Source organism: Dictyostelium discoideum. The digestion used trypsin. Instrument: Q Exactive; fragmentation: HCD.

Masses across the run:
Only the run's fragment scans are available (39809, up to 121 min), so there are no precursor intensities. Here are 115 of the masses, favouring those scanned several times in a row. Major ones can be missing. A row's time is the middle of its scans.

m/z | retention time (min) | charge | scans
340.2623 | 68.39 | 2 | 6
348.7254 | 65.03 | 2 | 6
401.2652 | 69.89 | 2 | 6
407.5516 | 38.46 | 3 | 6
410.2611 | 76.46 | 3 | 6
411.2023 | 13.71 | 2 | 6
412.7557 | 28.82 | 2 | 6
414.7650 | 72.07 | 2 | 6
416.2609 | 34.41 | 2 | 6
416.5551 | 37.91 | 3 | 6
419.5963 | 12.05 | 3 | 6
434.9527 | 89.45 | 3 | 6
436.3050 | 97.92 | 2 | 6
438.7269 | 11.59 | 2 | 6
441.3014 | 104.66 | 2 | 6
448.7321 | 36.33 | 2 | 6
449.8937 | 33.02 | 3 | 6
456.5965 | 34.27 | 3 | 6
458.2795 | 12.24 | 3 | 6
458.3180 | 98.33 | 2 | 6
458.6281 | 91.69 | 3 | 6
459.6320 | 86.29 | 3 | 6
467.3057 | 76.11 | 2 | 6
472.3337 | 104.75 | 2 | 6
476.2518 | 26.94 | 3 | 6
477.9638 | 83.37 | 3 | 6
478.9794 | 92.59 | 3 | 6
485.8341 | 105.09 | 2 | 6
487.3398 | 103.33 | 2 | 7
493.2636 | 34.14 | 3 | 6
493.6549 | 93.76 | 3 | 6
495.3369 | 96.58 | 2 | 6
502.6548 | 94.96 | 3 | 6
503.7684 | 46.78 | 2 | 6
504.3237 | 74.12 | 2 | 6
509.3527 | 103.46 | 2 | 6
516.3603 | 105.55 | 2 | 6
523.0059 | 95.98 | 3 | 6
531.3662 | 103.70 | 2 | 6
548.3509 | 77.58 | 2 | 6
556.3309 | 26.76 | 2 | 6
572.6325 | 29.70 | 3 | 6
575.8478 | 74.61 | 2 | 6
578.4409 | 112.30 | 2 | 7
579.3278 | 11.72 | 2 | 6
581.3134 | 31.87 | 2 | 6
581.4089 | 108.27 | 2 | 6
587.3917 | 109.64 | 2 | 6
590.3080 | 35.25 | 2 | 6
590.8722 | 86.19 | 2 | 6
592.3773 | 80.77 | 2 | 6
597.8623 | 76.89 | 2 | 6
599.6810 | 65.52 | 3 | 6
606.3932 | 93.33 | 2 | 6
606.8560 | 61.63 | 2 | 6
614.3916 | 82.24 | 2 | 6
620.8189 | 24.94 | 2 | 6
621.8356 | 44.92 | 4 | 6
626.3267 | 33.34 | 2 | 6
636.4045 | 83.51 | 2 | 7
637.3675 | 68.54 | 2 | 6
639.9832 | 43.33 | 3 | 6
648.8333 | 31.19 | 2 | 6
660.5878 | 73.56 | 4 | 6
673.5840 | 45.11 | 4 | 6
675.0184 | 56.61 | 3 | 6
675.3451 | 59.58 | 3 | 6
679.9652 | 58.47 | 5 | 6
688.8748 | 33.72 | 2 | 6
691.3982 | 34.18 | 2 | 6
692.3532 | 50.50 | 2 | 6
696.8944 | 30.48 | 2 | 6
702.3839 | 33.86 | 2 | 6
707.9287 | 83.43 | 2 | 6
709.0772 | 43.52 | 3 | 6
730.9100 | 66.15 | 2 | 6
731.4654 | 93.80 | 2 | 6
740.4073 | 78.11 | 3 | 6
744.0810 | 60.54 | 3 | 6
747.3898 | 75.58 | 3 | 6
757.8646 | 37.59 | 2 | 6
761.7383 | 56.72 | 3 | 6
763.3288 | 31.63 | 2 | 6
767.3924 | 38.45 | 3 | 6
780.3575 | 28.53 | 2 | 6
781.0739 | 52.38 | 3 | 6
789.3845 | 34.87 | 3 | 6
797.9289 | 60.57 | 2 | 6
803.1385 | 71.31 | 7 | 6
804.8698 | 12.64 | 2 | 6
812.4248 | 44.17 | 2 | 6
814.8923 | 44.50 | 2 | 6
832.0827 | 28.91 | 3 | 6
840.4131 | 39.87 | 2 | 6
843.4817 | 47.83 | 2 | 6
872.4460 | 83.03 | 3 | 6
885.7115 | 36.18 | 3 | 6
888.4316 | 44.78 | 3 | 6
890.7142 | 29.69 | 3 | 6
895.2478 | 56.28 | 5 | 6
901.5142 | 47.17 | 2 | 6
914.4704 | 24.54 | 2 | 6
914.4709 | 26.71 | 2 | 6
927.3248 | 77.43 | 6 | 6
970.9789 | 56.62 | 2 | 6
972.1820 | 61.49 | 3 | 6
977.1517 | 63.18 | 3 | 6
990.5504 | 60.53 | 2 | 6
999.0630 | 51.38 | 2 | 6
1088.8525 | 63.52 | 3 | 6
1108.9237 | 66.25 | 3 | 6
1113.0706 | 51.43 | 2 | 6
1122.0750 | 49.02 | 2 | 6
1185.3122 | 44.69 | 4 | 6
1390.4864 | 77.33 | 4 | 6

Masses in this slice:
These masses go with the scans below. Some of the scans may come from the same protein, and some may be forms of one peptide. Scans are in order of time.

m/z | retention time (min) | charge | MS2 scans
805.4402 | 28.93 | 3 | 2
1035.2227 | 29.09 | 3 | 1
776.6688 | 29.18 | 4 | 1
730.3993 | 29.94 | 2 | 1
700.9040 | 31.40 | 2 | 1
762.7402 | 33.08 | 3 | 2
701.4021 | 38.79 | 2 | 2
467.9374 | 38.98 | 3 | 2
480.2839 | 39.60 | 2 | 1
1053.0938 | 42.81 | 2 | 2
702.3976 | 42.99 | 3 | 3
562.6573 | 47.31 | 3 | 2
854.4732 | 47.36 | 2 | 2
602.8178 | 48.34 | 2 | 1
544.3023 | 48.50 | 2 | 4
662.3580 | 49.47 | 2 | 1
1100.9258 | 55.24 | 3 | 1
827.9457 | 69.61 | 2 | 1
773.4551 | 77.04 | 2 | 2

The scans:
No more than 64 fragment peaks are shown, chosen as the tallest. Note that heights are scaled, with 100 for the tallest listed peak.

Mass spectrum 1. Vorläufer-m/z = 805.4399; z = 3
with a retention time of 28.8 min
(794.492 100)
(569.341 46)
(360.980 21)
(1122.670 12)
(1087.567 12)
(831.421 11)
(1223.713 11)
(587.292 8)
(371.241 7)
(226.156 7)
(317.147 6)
Assigned peaks:
mz,ion
371.241,y(3) +PVR
569.341,y(5) +PT
794.492,y(7) +PK
1122.670,y(10) +TNI
1223.713,y(11) +T
831.421,b(8)
587.292,b(12)-H2O++
226.156,int(PK)
317.147,int(TTN)
Proposed peptide: KINSTATDGTTTTTNIPKPTPVR [90%]
Protein: Uncharacterized transmembrane protein DDB_G0282483 (DDB_G0282483, Q54SG3)

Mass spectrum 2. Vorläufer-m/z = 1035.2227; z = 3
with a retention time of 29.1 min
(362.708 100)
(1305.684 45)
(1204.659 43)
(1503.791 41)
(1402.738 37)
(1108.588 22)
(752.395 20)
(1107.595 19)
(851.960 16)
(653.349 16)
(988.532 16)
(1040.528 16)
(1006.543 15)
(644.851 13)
Assigned peaks:
mz,ion
1107.595,y(10)
1305.684,y(12) +PT
653.349,y(12)++
1503.791,y(14) +PT
752.395,y(14)++
1006.543,b(10)
1204.659,b(12) +PT
1402.738,b(14) +PT
1040.528,y(20)-H2O++
988.532,b(10)-H2O
1108.588,y(10) isotope
Proposed peptide: KVTATTTTTTPTPTPTPTPTPTTTTTTEKK [60%]
Protein: Uncharacterized transmembrane protein DDB_G0282483 (DDB_G0282483, Q54SG3), if the peptide is right

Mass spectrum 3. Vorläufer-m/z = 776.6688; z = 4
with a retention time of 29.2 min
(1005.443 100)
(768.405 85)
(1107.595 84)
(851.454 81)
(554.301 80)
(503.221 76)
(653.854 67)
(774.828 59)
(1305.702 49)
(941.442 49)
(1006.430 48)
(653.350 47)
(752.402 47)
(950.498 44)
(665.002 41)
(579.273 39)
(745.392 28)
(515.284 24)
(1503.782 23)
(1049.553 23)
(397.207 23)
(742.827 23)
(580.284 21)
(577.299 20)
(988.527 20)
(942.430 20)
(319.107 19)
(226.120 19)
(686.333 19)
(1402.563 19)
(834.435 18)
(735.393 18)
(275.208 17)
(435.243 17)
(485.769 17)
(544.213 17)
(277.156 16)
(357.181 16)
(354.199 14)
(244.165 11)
Assigned peaks:
mz,ion
275.208,y(2) +KK
354.199,y(6)++
1107.595,y(10)
554.301,y(10)++
1305.702,y(12) +PT
653.350,y(12)++
1503.782,y(14) +PT
752.402,y(14)++
851.454,y(16)++ +PT
950.498,y(18)++ +PT
1049.553,y(20)++ +PT
988.527,b(10)-H2O
397.207,int(TPTP)
653.854,y(12)++ isotope
Proposed peptide: KVTATTTTTTPTPTPTPTPTPTTTTTTEKK [90%]
Protein: Uncharacterized transmembrane protein DDB_G0282483 (DDB_G0282483, Q54SG3)

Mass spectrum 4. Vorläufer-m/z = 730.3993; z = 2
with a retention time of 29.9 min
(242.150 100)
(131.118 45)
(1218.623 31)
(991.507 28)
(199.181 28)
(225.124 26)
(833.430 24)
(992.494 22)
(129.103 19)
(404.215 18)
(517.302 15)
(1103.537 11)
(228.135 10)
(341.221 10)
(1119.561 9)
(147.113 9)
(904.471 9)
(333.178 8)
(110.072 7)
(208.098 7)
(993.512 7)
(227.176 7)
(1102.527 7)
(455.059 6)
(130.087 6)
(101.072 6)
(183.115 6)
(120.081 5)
Assigned peaks:
mz,ion
147.113,y(1) +K
333.178,y(3) +AD
404.215,y(4) +A
517.302,y(5) +I
833.430,y(8) +STQ
904.471,y(9) +A
991.507,y(10) +S
1119.561,y(11) +Q
1218.623,y(12) +V
242.150,b(2) +LQ
341.221,b(3) +V
129.103,y(1)-H2O
130.087,y(1)-NH3
1102.527,y(11)-NH3
225.124,b(2)-NH3
228.135,int(QV)
101.072,Q immonium
Proposed peptide: LQVQSASTQIAADK [99%]
Protein: Mitochondrial substrate carrier family protein ancA (ancA, O97470)

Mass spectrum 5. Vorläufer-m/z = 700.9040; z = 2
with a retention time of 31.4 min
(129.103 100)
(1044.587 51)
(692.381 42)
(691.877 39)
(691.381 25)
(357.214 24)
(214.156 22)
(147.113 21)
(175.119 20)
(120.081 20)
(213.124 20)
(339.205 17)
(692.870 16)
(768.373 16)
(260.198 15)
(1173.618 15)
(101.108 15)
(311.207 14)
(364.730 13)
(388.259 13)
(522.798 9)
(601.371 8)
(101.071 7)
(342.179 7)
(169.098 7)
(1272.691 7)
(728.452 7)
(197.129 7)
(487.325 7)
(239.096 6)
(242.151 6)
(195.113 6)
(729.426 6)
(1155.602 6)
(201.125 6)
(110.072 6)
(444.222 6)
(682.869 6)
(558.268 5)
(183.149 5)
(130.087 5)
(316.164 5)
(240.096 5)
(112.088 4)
Assigned peaks:
mz,ion
147.113,y(1) +K
260.198,y(2) +L
388.259,y(3) +Q
487.325,y(4) +V
601.371,y(5) +N
729.426,y(6) +Q
1044.587,y(9) +PAF
522.798,y(9)++
1173.618,y(10) +E
1272.691,y(11) +V
357.214,b(3) +KVE
129.103,y(1)-H2O
130.087,y(1)-NH3
1155.602,y(10)-H2O
339.205,b(3)-H2O
101.108,a(1)
692.381,precursor-NH3++
169.098,int(PA)
214.156,int(QL-CO)
242.151,int(QL)
316.164,int(PAF)
342.179,int(QNV)
444.222,int(PAFQ)
558.268,int(PAFQN)
101.071,Q immonium
120.081,F immonium
Proposed peptide: KVEPAFQNVQLK [99%]
Protein: Uncharacterized protein (DDB_G0288697, Q54IK3)

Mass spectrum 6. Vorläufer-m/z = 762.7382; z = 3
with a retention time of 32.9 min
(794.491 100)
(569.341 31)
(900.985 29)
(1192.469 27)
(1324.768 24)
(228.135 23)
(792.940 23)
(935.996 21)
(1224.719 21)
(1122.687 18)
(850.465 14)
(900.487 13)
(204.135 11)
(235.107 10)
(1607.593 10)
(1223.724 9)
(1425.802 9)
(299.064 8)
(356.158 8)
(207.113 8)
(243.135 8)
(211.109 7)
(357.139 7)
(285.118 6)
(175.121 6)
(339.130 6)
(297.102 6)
Against scan 1, this peptide measures about 128.11 Da lighter. Recurring here: scan 1's y(5), y(7) and y(11).
Assigned peaks:
mz,ion
175.121,y(1) +R
569.341,y(5)
794.491,y(7) +PK
1223.724,y(11)
1324.768,y(12) +T
1425.802,y(13) +T
900.487,y(17)++
935.996,y(18)++ +A
228.135,b(2) +IN
211.109,b(2)-NH3
Proposed peptide: INSTATDGTTTTTNIPKPTPVR [90%]
Protein: Uncharacterized transmembrane protein DDB_G0282483 (DDB_G0282483, Q54SG3)

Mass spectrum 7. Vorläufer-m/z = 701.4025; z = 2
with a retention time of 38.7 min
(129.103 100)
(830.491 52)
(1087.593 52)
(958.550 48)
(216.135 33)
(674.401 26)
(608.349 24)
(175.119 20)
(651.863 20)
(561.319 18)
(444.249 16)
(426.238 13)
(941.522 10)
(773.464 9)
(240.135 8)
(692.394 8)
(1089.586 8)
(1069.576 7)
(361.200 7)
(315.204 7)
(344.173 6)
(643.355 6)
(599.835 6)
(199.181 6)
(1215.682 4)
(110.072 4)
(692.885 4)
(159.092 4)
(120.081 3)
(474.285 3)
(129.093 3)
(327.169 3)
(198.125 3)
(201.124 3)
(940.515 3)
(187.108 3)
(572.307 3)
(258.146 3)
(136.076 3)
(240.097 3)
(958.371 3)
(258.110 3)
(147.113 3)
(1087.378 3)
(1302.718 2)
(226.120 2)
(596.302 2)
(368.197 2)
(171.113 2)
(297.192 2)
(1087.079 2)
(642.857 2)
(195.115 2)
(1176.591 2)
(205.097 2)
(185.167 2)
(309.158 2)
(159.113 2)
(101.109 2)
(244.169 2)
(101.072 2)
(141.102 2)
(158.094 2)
Assigned peaks:
mz,ion
175.119,y(1) +R
361.200,y(2) +W
474.285,y(3) +L
561.319,y(4) +S
674.401,y(5) +I
773.464,y(6) +V
830.491,y(7) +G
958.550,y(8) +Q
1087.593,y(9) +E
1215.682,y(10) +K
608.349,y(10)++
1302.718,y(11) +S
651.863,y(11)++
187.108,b(2) +VS
315.204,b(3) +K
444.249,b(4) +E
572.307,b(5) +Q
158.094,y(1)-NH3
344.173,y(2)-NH3
941.522,y(8)-NH3
1069.576,y(9)-H2O
599.835,y(10)-NH3++
642.857,y(11)-H2O++
643.355,y(11)-NH3++
297.192,b(3)-H2O
426.238,b(4)-H2O
159.113,a(2)
692.394,precursor-H2O++
692.885,precursor-NH3++
198.125,int(SK-H2O)
201.124,int(IS)
216.135,int(SK)
240.097,int(EQ-H2O)
240.135,int(KE-H2O)
258.110,int(EQ)
258.146,int(KE)
101.072,Q immonium
101.109,K immonium
159.092,W immonium
Proposed peptide: VSKEQGVISLWR [99%]
Protein: Mitochondrial substrate carrier family protein ancA (ancA, O97470)

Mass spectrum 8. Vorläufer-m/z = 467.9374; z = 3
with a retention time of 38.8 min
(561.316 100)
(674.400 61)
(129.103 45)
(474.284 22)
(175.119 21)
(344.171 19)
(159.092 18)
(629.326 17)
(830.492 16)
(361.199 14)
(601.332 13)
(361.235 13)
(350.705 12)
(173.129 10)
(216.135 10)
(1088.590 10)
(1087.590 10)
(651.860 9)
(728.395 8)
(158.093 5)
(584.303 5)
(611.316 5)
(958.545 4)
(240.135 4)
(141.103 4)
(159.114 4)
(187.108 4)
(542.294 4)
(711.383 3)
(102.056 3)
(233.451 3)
The same neutral mass as scan 7, in a different charge state and at about the same time. Shared peaks include scan 7's y(2), y(3), y(4), y(5), y(7), y(8), y(9) and y(11)++.
Assigned peaks:
mz,ion
175.119,y(1) +R
361.199,y(2) +W
474.284,y(3) +L
561.316,y(4) +S
674.400,y(5) +I
830.492,y(7) +GV
958.545,y(8) +Q
1087.590,y(9) +E
651.860,y(11)++ +SK
187.108,b(2) +VS
629.326,b(6)
728.395,b(7) +V
158.093,y(1)-NH3
344.171,y(2)-NH3
611.316,b(6)-H2O
159.114,a(2)
601.332,a(6)
216.135,int(SK)
102.056,E immonium
159.092,W immonium
1088.590,y(9) isotope
Proposed peptide: VSKEQGVISLWR [99%]
Protein: Mitochondrial substrate carrier family protein ancA (ancA, O97470)

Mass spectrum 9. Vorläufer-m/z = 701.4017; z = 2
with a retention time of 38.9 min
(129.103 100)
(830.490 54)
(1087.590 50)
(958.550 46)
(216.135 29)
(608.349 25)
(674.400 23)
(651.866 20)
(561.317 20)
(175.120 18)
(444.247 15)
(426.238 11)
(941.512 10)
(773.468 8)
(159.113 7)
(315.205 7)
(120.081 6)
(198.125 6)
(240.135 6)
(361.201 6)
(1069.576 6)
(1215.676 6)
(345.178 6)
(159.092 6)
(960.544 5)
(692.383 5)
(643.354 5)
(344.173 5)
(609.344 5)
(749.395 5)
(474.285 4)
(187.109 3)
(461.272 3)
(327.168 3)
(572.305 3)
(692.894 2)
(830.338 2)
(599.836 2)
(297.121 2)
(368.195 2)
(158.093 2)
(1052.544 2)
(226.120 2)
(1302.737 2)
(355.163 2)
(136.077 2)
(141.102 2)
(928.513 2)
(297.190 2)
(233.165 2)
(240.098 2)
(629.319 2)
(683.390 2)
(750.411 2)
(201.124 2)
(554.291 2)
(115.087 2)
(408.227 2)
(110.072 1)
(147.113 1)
The same neutral mass as scan 8, at another charge and at about the same time. Recurring here: that scan's y(2), y(3), y(4), y(5), y(7), y(8), y(9) and y(11)++.
Assigned peaks:
mz,ion
175.120,y(1) +R
361.201,y(2) +W
474.285,y(3) +L
561.317,y(4) +S
674.400,y(5) +I
773.468,y(6) +V
830.490,y(7) +G
958.550,y(8) +Q
1087.590,y(9) +E
1215.676,y(10) +K
608.349,y(10)++
1302.737,y(11) +S
651.866,y(11)++
187.109,b(2) +VS
315.205,b(3) +K
444.247,b(4) +E
572.305,b(5) +Q
928.513,b(9)
158.093,y(1)-NH3
344.173,y(2)-NH3
1069.576,y(9)-H2O
599.836,y(10)-NH3++
643.354,y(11)-NH3++
297.190,b(3)-H2O
426.238,b(4)-H2O
554.291,b(5)-H2O
159.113,a(2)
692.894,precursor-NH3++
198.125,int(SK-H2O)
201.124,int(IS)
216.135,int(SK)
327.168,int(SKE-H2O)
345.178,int(SKE)
159.092,W immonium
Proposed peptide: VSKEQGVISLWR [99%]
Protein: Mitochondrial substrate carrier family protein ancA (ancA, O97470)

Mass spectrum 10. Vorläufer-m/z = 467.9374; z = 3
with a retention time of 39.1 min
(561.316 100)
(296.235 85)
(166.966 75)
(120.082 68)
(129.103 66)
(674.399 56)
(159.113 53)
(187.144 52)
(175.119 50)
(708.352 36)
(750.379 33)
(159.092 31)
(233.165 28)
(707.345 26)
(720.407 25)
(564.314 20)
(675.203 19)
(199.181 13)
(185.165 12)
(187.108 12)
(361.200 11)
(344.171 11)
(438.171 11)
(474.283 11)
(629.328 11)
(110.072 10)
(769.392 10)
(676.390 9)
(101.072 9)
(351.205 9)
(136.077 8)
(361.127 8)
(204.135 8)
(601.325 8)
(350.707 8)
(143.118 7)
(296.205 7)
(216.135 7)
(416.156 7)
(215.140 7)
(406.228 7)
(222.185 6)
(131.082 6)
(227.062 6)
Same precursor as scan 8 and at about the same time. The peaks in common include scan 8's b(2), b(6), y(1), y(2), y(3), y(4) and y(5).
Assigned peaks:
mz,ion
175.119,y(1) +R
361.200,y(2) +W
474.283,y(3) +L
561.316,y(4) +S
674.399,y(5) +I
187.108,b(2) +VS
629.328,b(6)
344.171,y(2)-NH3
159.113,a(2)
101.072,Q immonium
159.092,W immonium
Proposed peptide: VSKEQGVISLWR [99%]
Protein: Mitochondrial substrate carrier family protein ancA (ancA, O97470)

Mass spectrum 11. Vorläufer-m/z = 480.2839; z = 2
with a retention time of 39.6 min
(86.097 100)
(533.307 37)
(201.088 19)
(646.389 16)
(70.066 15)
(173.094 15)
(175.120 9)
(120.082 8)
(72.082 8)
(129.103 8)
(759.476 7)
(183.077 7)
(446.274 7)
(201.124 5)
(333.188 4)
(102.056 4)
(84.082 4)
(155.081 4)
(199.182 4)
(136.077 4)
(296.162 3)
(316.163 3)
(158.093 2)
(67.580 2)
Assigned peaks:
mz,ion
175.120,y(1) +R
333.188,y(3) +SA
446.274,y(4) +L
533.307,y(5) +S
646.389,y(6) +L
759.476,y(7) +L
201.088,b(2) +EA
158.093,y(1)-NH3
316.163,y(3)-NH3
183.077,b(2)-H2O
296.162,b(3)-H2O
102.056,a(1)
173.094,a(2)
201.124,int(LS)
86.097,L/I immonium
Proposed peptide: EALLSLSAR [99%]
Protein: Uncharacterized protein (DDB_G0288697, Q54IK3)

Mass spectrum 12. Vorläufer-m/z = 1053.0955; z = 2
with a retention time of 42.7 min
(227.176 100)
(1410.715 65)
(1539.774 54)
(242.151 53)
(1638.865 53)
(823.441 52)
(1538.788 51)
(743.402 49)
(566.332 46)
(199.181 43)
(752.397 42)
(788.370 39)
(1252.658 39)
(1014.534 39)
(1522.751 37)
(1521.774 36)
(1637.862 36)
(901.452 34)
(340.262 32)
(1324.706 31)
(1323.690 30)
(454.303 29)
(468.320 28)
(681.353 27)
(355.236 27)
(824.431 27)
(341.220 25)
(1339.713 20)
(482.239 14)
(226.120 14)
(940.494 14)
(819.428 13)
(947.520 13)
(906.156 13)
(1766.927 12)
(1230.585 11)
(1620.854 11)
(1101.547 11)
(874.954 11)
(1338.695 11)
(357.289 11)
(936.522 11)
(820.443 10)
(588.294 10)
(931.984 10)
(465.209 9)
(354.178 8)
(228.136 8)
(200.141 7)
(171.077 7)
Assigned peaks:
mz,ion
566.332,y(4)
681.353,y(5) +D
752.397,y(6) +A
823.441,y(7) +A
936.522,y(8) +I
1252.658,y(11) +STQ
1323.690,y(12) +A
1410.715,y(13) +S
1538.788,y(14) +Q
1637.862,y(15) +V
819.428,y(15)++
227.176,b(2) +LL
340.262,b(3) +L
468.320,b(4) +Q
1521.774,y(14)-NH3
1620.854,y(15)-NH3
874.954,y(16)-NH3++
199.181,a(2)
200.141,int(QV-CO)
228.136,int(QV)
242.151,int(LQ)
341.220,int(LQV)
355.236,int(LLQ)
454.303,int(LLQV)
1638.865,y(15) isotope
Proposed peptide: LLLQVQSASTQIAADKQYK [99%]
Protein: Mitochondrial substrate carrier family protein ancA (ancA, O97470)

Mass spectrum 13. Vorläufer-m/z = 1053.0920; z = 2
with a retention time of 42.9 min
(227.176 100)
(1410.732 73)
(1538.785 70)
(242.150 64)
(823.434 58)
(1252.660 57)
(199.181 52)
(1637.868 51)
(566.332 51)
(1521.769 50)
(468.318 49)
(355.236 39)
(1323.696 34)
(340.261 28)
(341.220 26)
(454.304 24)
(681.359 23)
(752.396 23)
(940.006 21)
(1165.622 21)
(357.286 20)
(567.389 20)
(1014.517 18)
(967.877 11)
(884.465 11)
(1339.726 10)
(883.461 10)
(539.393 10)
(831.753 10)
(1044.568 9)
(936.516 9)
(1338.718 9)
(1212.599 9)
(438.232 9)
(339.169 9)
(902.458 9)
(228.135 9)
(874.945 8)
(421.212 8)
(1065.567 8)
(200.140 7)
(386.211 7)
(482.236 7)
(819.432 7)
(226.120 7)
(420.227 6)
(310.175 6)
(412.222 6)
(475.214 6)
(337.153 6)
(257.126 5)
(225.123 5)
The same precursor as scan 12 and at about the same time. Recurring here: scan 12's y(7), y(8), y(11), y(12), y(13), y(14), y(15) and y(15)++.
Assigned peaks:
mz,ion
310.175,y(2) +YK
438.232,y(3) +Q
566.332,y(4) +K
681.359,y(5) +D
752.396,y(6) +A
823.434,y(7) +A
936.516,y(8) +I
1165.622,y(10) +TQ
1252.660,y(11) +S
1323.696,y(12) +A
1410.732,y(13) +S
1538.785,y(14) +Q
1637.868,y(15) +V
819.432,y(15)++
883.461,y(16)++ +Q
940.006,y(17)++ +L
227.176,b(2) +LL
340.261,b(3) +L
468.318,b(4) +Q
567.389,b(5) +V
420.227,y(3)-H2O
421.212,y(3)-NH3
1521.769,y(14)-NH3
874.945,y(16)-NH3++
199.181,a(2)
539.393,a(5)
1044.568,precursor-NH3++
200.140,int(QV-CO)
228.135,int(QV)
242.150,int(LQ)
341.220,int(LQV)
355.236,int(LLQ)
454.304,int(LLQV)
Proposed peptide: LLLQVQSASTQIAADKQYK [99%]
Protein: Mitochondrial substrate carrier family protein ancA (ancA, O97470)

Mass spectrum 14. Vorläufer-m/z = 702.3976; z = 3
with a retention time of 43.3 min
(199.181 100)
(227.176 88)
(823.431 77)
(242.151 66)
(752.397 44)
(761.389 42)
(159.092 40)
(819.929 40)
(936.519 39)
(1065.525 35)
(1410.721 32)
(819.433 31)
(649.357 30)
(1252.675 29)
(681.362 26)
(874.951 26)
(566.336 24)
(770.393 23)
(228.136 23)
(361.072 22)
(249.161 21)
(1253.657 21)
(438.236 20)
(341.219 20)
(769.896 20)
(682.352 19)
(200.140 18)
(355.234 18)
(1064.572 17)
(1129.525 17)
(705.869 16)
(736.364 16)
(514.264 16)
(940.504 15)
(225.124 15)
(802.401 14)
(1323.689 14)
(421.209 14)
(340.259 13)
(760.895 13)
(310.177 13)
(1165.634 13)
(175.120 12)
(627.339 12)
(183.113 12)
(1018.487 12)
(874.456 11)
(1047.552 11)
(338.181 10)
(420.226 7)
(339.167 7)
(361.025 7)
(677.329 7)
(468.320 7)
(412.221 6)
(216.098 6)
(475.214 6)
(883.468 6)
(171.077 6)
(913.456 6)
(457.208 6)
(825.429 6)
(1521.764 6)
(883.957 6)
Same neutral mass as scan 13, in a different charge state and at about the same time. Shared peaks include that scan's y(7), y(8), y(10), y(11), y(12), y(13), y(15)++ and y(16)++.
Assigned peaks:
mz,ion
310.177,y(2) +YK
438.236,y(3) +Q
566.336,y(4) +K
681.362,y(5) +D
752.397,y(6) +A
823.431,y(7) +A
412.221,y(7)++
936.519,y(8) +I
1064.572,y(9) +Q
1165.634,y(10) +T
1252.675,y(11) +S
1323.689,y(12) +A
1410.721,y(13) +S
705.869,y(13)++
769.896,y(14)++ +Q
819.433,y(15)++ +V
883.468,y(16)++ +Q
227.176,b(2) +LL
340.259,b(3) +L
468.320,b(4) +Q
420.226,y(3)-H2O
421.209,y(3)-NH3
1047.552,y(9)-NH3
1521.764,y(14)-NH3
760.895,y(14)-H2O++
761.389,y(14)-NH3++
874.456,y(16)-H2O++
874.951,y(16)-NH3++
199.181,a(2)
200.140,int(QV-CO)
216.098,int(QS)
228.136,int(QV)
242.151,int(LQ)
341.219,int(LQV)
355.234,int(LLQ)
770.393,y(14)++ isotope
819.929,y(15)++ isotope
Proposed peptide: LLLQVQSASTQIAADKQYK [99%]
Protein: Mitochondrial substrate carrier family protein ancA (ancA, O97470)

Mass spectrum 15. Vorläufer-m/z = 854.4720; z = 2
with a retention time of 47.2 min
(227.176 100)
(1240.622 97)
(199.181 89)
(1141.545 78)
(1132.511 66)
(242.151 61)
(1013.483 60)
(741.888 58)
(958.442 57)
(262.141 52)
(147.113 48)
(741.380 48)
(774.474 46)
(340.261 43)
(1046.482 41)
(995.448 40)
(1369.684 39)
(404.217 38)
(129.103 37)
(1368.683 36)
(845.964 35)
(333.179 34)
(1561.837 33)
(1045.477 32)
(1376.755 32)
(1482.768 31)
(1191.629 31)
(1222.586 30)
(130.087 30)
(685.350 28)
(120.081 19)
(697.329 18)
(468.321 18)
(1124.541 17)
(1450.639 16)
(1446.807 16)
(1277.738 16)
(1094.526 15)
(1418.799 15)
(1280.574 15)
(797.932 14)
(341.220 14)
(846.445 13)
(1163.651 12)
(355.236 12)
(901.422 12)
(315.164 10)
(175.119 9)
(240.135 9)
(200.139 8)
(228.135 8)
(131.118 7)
Assigned peaks: -
Proposed peptide: none found

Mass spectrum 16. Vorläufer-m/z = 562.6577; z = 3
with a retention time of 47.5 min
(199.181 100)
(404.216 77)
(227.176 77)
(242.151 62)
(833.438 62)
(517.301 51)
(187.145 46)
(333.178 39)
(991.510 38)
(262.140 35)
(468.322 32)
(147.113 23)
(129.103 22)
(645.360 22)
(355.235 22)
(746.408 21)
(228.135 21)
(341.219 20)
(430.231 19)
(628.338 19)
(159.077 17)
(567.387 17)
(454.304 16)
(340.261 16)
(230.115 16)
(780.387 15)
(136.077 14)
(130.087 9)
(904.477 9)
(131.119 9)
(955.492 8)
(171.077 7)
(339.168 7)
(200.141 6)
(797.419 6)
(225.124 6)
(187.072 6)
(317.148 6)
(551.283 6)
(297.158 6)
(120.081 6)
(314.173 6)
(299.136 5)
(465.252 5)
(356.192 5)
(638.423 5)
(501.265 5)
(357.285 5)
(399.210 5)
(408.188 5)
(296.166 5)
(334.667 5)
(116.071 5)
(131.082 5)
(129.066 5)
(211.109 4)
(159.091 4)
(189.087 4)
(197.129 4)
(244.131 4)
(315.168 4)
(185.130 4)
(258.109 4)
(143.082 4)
Against scan 4, the neutral mass is about 226.17 Da heavier. The peaks in common include that scan's y(1), y(3), y(4), y(5), y(8), y(9) and y(10). Shifted by that mass: scan 4's b(2) to 468.322 (b(4) here), b(3) to 567.387 (b(5) here).
Assigned peaks:
mz,ion
147.113,y(1) +K
262.140,y(2) +D
333.178,y(3) +A
404.216,y(4) +A
517.301,y(5) +I
645.360,y(6) +Q
746.408,y(7) +T
833.438,y(8) +S
904.477,y(9) +A
991.510,y(10) +S
227.176,b(2) +LL
340.261,b(3) +L
468.322,b(4) +Q
567.387,b(5) +V
129.103,y(1)-H2O
130.087,y(1)-NH3
244.131,y(2)-H2O
315.168,y(3)-H2O
628.338,y(6)-NH3
551.283,y(11)-H2O++
199.181,a(2)
131.082,int(SA-CO)
143.082,int(AA)
159.077,int(SA)
171.077,int(ST-H2O)
185.130,int(IA)
187.072,int(AD)
189.087,int(ST)
200.141,int(QV-CO)
228.135,int(QV)
230.115,int(TQ)
242.151,int(LQ)
258.109,int(AAD)
299.136,int(STQ-H2O)
317.148,int(STQ)
341.219,int(LQV)
355.235,int(LLQ)
356.192,int(QVQ)
430.231,int(STQI)
454.304,int(LLQV)
Proposed peptide: LLLQVQSASTQIAADK [99%]
Protein: Mitochondrial substrate carrier family protein ancA (ancA, O97470)

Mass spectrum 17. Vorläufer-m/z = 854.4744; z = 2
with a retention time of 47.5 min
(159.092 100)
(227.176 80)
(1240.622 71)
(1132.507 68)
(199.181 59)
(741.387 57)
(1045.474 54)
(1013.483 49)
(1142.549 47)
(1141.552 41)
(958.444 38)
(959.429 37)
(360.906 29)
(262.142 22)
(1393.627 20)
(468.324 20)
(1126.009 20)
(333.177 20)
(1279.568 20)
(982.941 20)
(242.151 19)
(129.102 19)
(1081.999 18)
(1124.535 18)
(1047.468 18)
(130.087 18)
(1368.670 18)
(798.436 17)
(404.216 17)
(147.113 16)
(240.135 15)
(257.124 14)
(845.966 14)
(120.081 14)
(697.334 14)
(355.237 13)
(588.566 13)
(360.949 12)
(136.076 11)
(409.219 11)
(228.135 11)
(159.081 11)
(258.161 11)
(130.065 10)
Assigned peaks: -
Proposed peptide: no confident match

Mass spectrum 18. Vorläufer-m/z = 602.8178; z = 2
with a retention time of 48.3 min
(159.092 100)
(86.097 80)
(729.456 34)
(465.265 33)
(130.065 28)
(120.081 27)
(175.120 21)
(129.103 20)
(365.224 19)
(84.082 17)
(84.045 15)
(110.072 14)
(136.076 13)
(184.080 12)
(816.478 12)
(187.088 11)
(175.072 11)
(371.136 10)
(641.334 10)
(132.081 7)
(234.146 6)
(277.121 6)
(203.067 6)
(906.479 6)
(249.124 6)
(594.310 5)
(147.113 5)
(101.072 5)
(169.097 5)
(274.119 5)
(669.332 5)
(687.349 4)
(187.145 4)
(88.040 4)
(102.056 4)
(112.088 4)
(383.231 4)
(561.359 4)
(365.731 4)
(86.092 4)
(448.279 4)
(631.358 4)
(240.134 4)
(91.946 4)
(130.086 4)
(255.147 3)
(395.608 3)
Assigned peaks:
mz,ion
147.113,y(1) +K
234.146,y(2) +S
448.279,y(4) +TI
561.359,y(5) +L
729.456,y(7) +PA
365.224,y(7)++
816.478,y(8) +S
203.067,b(2) +DS
129.103,y(1)-H2O
130.086,y(1)-NH3
371.136,b(3)-H2O
88.040,a(1)
175.072,a(2)
594.310,precursor-NH3++
169.097,int(PA)
274.119,int(SW)
383.231,int(PALT)
84.082,K-NH3 immonium
86.097,L/I immonium
159.092,W immonium
Proposed peptide: DSWSPALTISK [99%]
Protein: Uncharacterized protein (DDB_G0288697, Q54IK3)

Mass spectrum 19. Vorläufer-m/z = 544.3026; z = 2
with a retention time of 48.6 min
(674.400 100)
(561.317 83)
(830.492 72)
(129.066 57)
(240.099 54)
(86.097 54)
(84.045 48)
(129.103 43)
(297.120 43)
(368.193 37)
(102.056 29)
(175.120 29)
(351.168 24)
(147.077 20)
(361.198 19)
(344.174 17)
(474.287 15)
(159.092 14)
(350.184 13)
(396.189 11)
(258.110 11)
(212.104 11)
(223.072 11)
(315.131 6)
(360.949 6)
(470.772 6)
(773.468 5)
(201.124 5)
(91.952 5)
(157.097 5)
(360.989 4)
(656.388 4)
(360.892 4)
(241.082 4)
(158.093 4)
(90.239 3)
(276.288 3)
Compared with scan 9, this peptide measures about 314.20 Da lighter. Shared peaks include scan 9's y(1), y(2), y(3), y(4), y(5), y(6) and y(7). Moved by the same mass: scan 9's b(5) to 258.110 (b(2) here).
Assigned peaks:
mz,ion
175.120,y(1) +R
361.198,y(2) +W
474.287,y(3) +L
561.317,y(4) +S
674.400,y(5) +I
773.468,y(6) +V
830.492,y(7) +G
258.110,b(2) +EQ
315.131,b(3) +G
158.093,y(1)-NH3
344.174,y(2)-NH3
656.388,y(5)-H2O
470.772,y(8)-H2O++
240.099,b(2)-H2O
241.082,b(2)-NH3
297.120,b(3)-H2O
396.189,b(4)-H2O
102.056,a(1)
129.103,int(GV-CO)
157.097,int(GV)
201.124,int(IS)
84.045,E-H2O immonium
86.097,L/I immonium
159.092,W immonium
Proposed peptide: EQGVISLWR [99%]
Protein: Mitochondrial substrate carrier family protein ancA (ancA, O97470)

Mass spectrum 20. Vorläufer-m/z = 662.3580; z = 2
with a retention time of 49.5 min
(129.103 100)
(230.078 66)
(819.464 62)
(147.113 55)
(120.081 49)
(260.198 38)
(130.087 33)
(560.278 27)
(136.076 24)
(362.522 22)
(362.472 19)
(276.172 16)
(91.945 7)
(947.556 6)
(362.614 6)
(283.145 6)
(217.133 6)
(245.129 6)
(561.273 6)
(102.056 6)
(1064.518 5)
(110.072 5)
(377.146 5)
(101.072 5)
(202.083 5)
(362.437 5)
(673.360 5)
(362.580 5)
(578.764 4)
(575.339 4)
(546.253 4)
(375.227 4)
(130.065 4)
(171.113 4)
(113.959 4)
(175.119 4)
Assigned peaks:
mz,ion
147.113,y(1) +K
260.198,y(2) +I
375.227,y(3) +D
575.339,y(5) +SL
819.464,y(7) +PF
947.556,y(8) +K
230.078,b(2) +DN
377.146,b(3) +F
1064.518,b(9)
129.103,y(1)-H2O
130.087,y(1)-NH3
202.083,a(2)
217.133,int(PF-CO)
245.129,int(PF)
276.172,int(FK)
560.278,int(PFSLD)
673.360,int(PFSLDI)
120.081,F immonium
Proposed peptide: DNFKPFSLDIK [99%]
Protein: Uncharacterized protein (DDB_G0288697, Q54IK3)

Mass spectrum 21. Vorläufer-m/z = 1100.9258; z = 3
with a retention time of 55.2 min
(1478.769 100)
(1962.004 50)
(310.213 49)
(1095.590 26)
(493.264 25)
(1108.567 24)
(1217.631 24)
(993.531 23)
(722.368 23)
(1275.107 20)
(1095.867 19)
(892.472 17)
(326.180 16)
Assigned peaks:
mz,ion
493.264,y(5)
722.368,y(7) +QT
892.472,y(9) +AV
993.531,y(10) +T
1108.567,y(11) +D
1962.004,y(19)
1478.769,y(28)++
1095.590,b(10)
326.180,b(3)-H2O
310.213,int(PIV)
Proposed peptide: NTKPIVVDIDDKPLLDTSNLDTAVQTSASTK picked at isotope +1 [90%]
Protein: Uncharacterized transmembrane protein DDB_G0282483 (DDB_G0282483, Q54SG3)

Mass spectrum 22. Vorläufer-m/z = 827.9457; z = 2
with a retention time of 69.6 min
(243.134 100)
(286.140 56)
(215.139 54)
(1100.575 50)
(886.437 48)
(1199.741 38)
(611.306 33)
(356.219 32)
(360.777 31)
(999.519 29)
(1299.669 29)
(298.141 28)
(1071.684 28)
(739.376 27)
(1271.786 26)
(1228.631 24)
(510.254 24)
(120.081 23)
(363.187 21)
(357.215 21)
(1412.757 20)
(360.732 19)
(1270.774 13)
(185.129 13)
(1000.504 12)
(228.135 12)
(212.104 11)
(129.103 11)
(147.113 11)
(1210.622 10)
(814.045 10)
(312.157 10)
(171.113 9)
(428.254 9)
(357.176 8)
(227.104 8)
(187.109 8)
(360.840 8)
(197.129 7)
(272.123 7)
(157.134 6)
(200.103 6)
Assigned peaks:
mz,ion
147.113,y(1) +K
363.187,y(3) +TD
510.254,y(4) +F
611.306,y(5) +T
739.376,y(6) +Q
886.437,y(7) +F
999.519,y(8) +L
1100.575,y(9) +T
1228.631,y(10) +Q
1299.669,y(11) +A
1412.757,y(12) +L
243.134,b(2) +IE
356.219,b(3) +L
129.103,y(1)-H2O
1210.622,y(10)-H2O
215.139,a(2)
157.134,int(LA-CO)
185.129,int(LA)
200.103,int(AQ)
120.081,F immonium
Proposed peptide: IELAQTLFQTFTDK [99%]
Protein: Uncharacterized protein (DDB_G0288697, Q54IK3)

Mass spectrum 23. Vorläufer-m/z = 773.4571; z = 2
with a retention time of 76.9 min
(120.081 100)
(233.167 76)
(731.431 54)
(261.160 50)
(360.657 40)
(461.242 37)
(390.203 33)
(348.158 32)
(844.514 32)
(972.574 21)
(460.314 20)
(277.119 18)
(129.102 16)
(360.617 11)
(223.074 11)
Assigned peaks:
mz,ion
460.314,y(4)
731.431,y(7) +AAE
844.514,y(8) +L
972.574,y(9) +Q
261.160,b(2) +LF
390.203,b(3) +E
461.242,b(4) +A
129.102,y(1)-H2O
233.167,a(2)
277.119,int(FE)
348.158,int(FEA)
120.081,F immonium
Proposed peptide: LFEAIQLAAETLVK [99%]
Protein: Uncharacterized protein (DDB_G0288697, Q54IK3)

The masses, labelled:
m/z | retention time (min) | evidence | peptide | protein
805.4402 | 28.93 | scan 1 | KINSTATDGTTTTTNIPKPTPVR | DDB_G0282483
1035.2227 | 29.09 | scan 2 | KVTATTTTTTPTPTPTPTPTPTTTTTTEKK (uncertain) | DDB_G0282483, if the peptide is right
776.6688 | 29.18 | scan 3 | KVTATTTTTTPTPTPTPTPTPTTTTTTEKK | DDB_G0282483
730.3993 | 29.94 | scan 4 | LQVQSASTQIAADK | ancA
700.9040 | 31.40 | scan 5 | KVEPAFQNVQLK | Uncharacterized protein (Q54IK3)
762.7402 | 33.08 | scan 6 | INSTATDGTTTTTNIPKPTPVR | DDB_G0282483
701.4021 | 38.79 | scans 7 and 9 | VSKEQGVISLWR | ancA
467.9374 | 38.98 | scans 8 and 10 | VSKEQGVISLWR | ancA
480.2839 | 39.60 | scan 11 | EALLSLSAR | Uncharacterized protein (Q54IK3)
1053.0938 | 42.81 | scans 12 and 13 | LLLQVQSASTQIAADKQYK | ancA
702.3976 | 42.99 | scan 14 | LLLQVQSASTQIAADKQYK | ancA
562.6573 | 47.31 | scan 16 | LLLQVQSASTQIAADK | ancA
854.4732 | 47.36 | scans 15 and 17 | unknown | -
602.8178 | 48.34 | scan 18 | DSWSPALTISK | Uncharacterized protein (Q54IK3)
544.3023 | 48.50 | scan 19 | EQGVISLWR | ancA
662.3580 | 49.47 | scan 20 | DNFKPFSLDIK | Uncharacterized protein (Q54IK3)
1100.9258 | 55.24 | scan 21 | NTKPIVVDIDDKPLLDTSNLDTAVQTSASTK picked at isotope +1 | DDB_G0282483
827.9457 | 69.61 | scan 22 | IELAQTLFQTFTDK | Uncharacterized protein (Q54IK3)
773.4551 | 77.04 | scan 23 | LFEAIQLAAETLVK | Uncharacterized protein (Q54IK3)

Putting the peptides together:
- Scans 1, 3, 6 and 21: 4 peptides of Uncharacterized transmembrane protein DDB_G0282483 (DDB_G0282483, Q54SG3). These scans cover residues 11-41, 46-75 and 125-147 of its 375 residues. Scan 2 may belong here too.
- Scans 4, 7, 8, 9, 10, 12, 13, 14, 16 and 19: 5 peptides of Mitochondrial substrate carrier family protein ancA (ancA, O97470). These scans cover residues 38-56 and 65-76 of its 309 residues.
- Scans 5, 11, 18, 20, 22 and 23: 6 peptides of Uncharacterized protein (DDB_G0288697, Q54IK3). These scans cover residues 192-205, 253-266, 357-376, 395-406 and 516-526 of its 585 residues.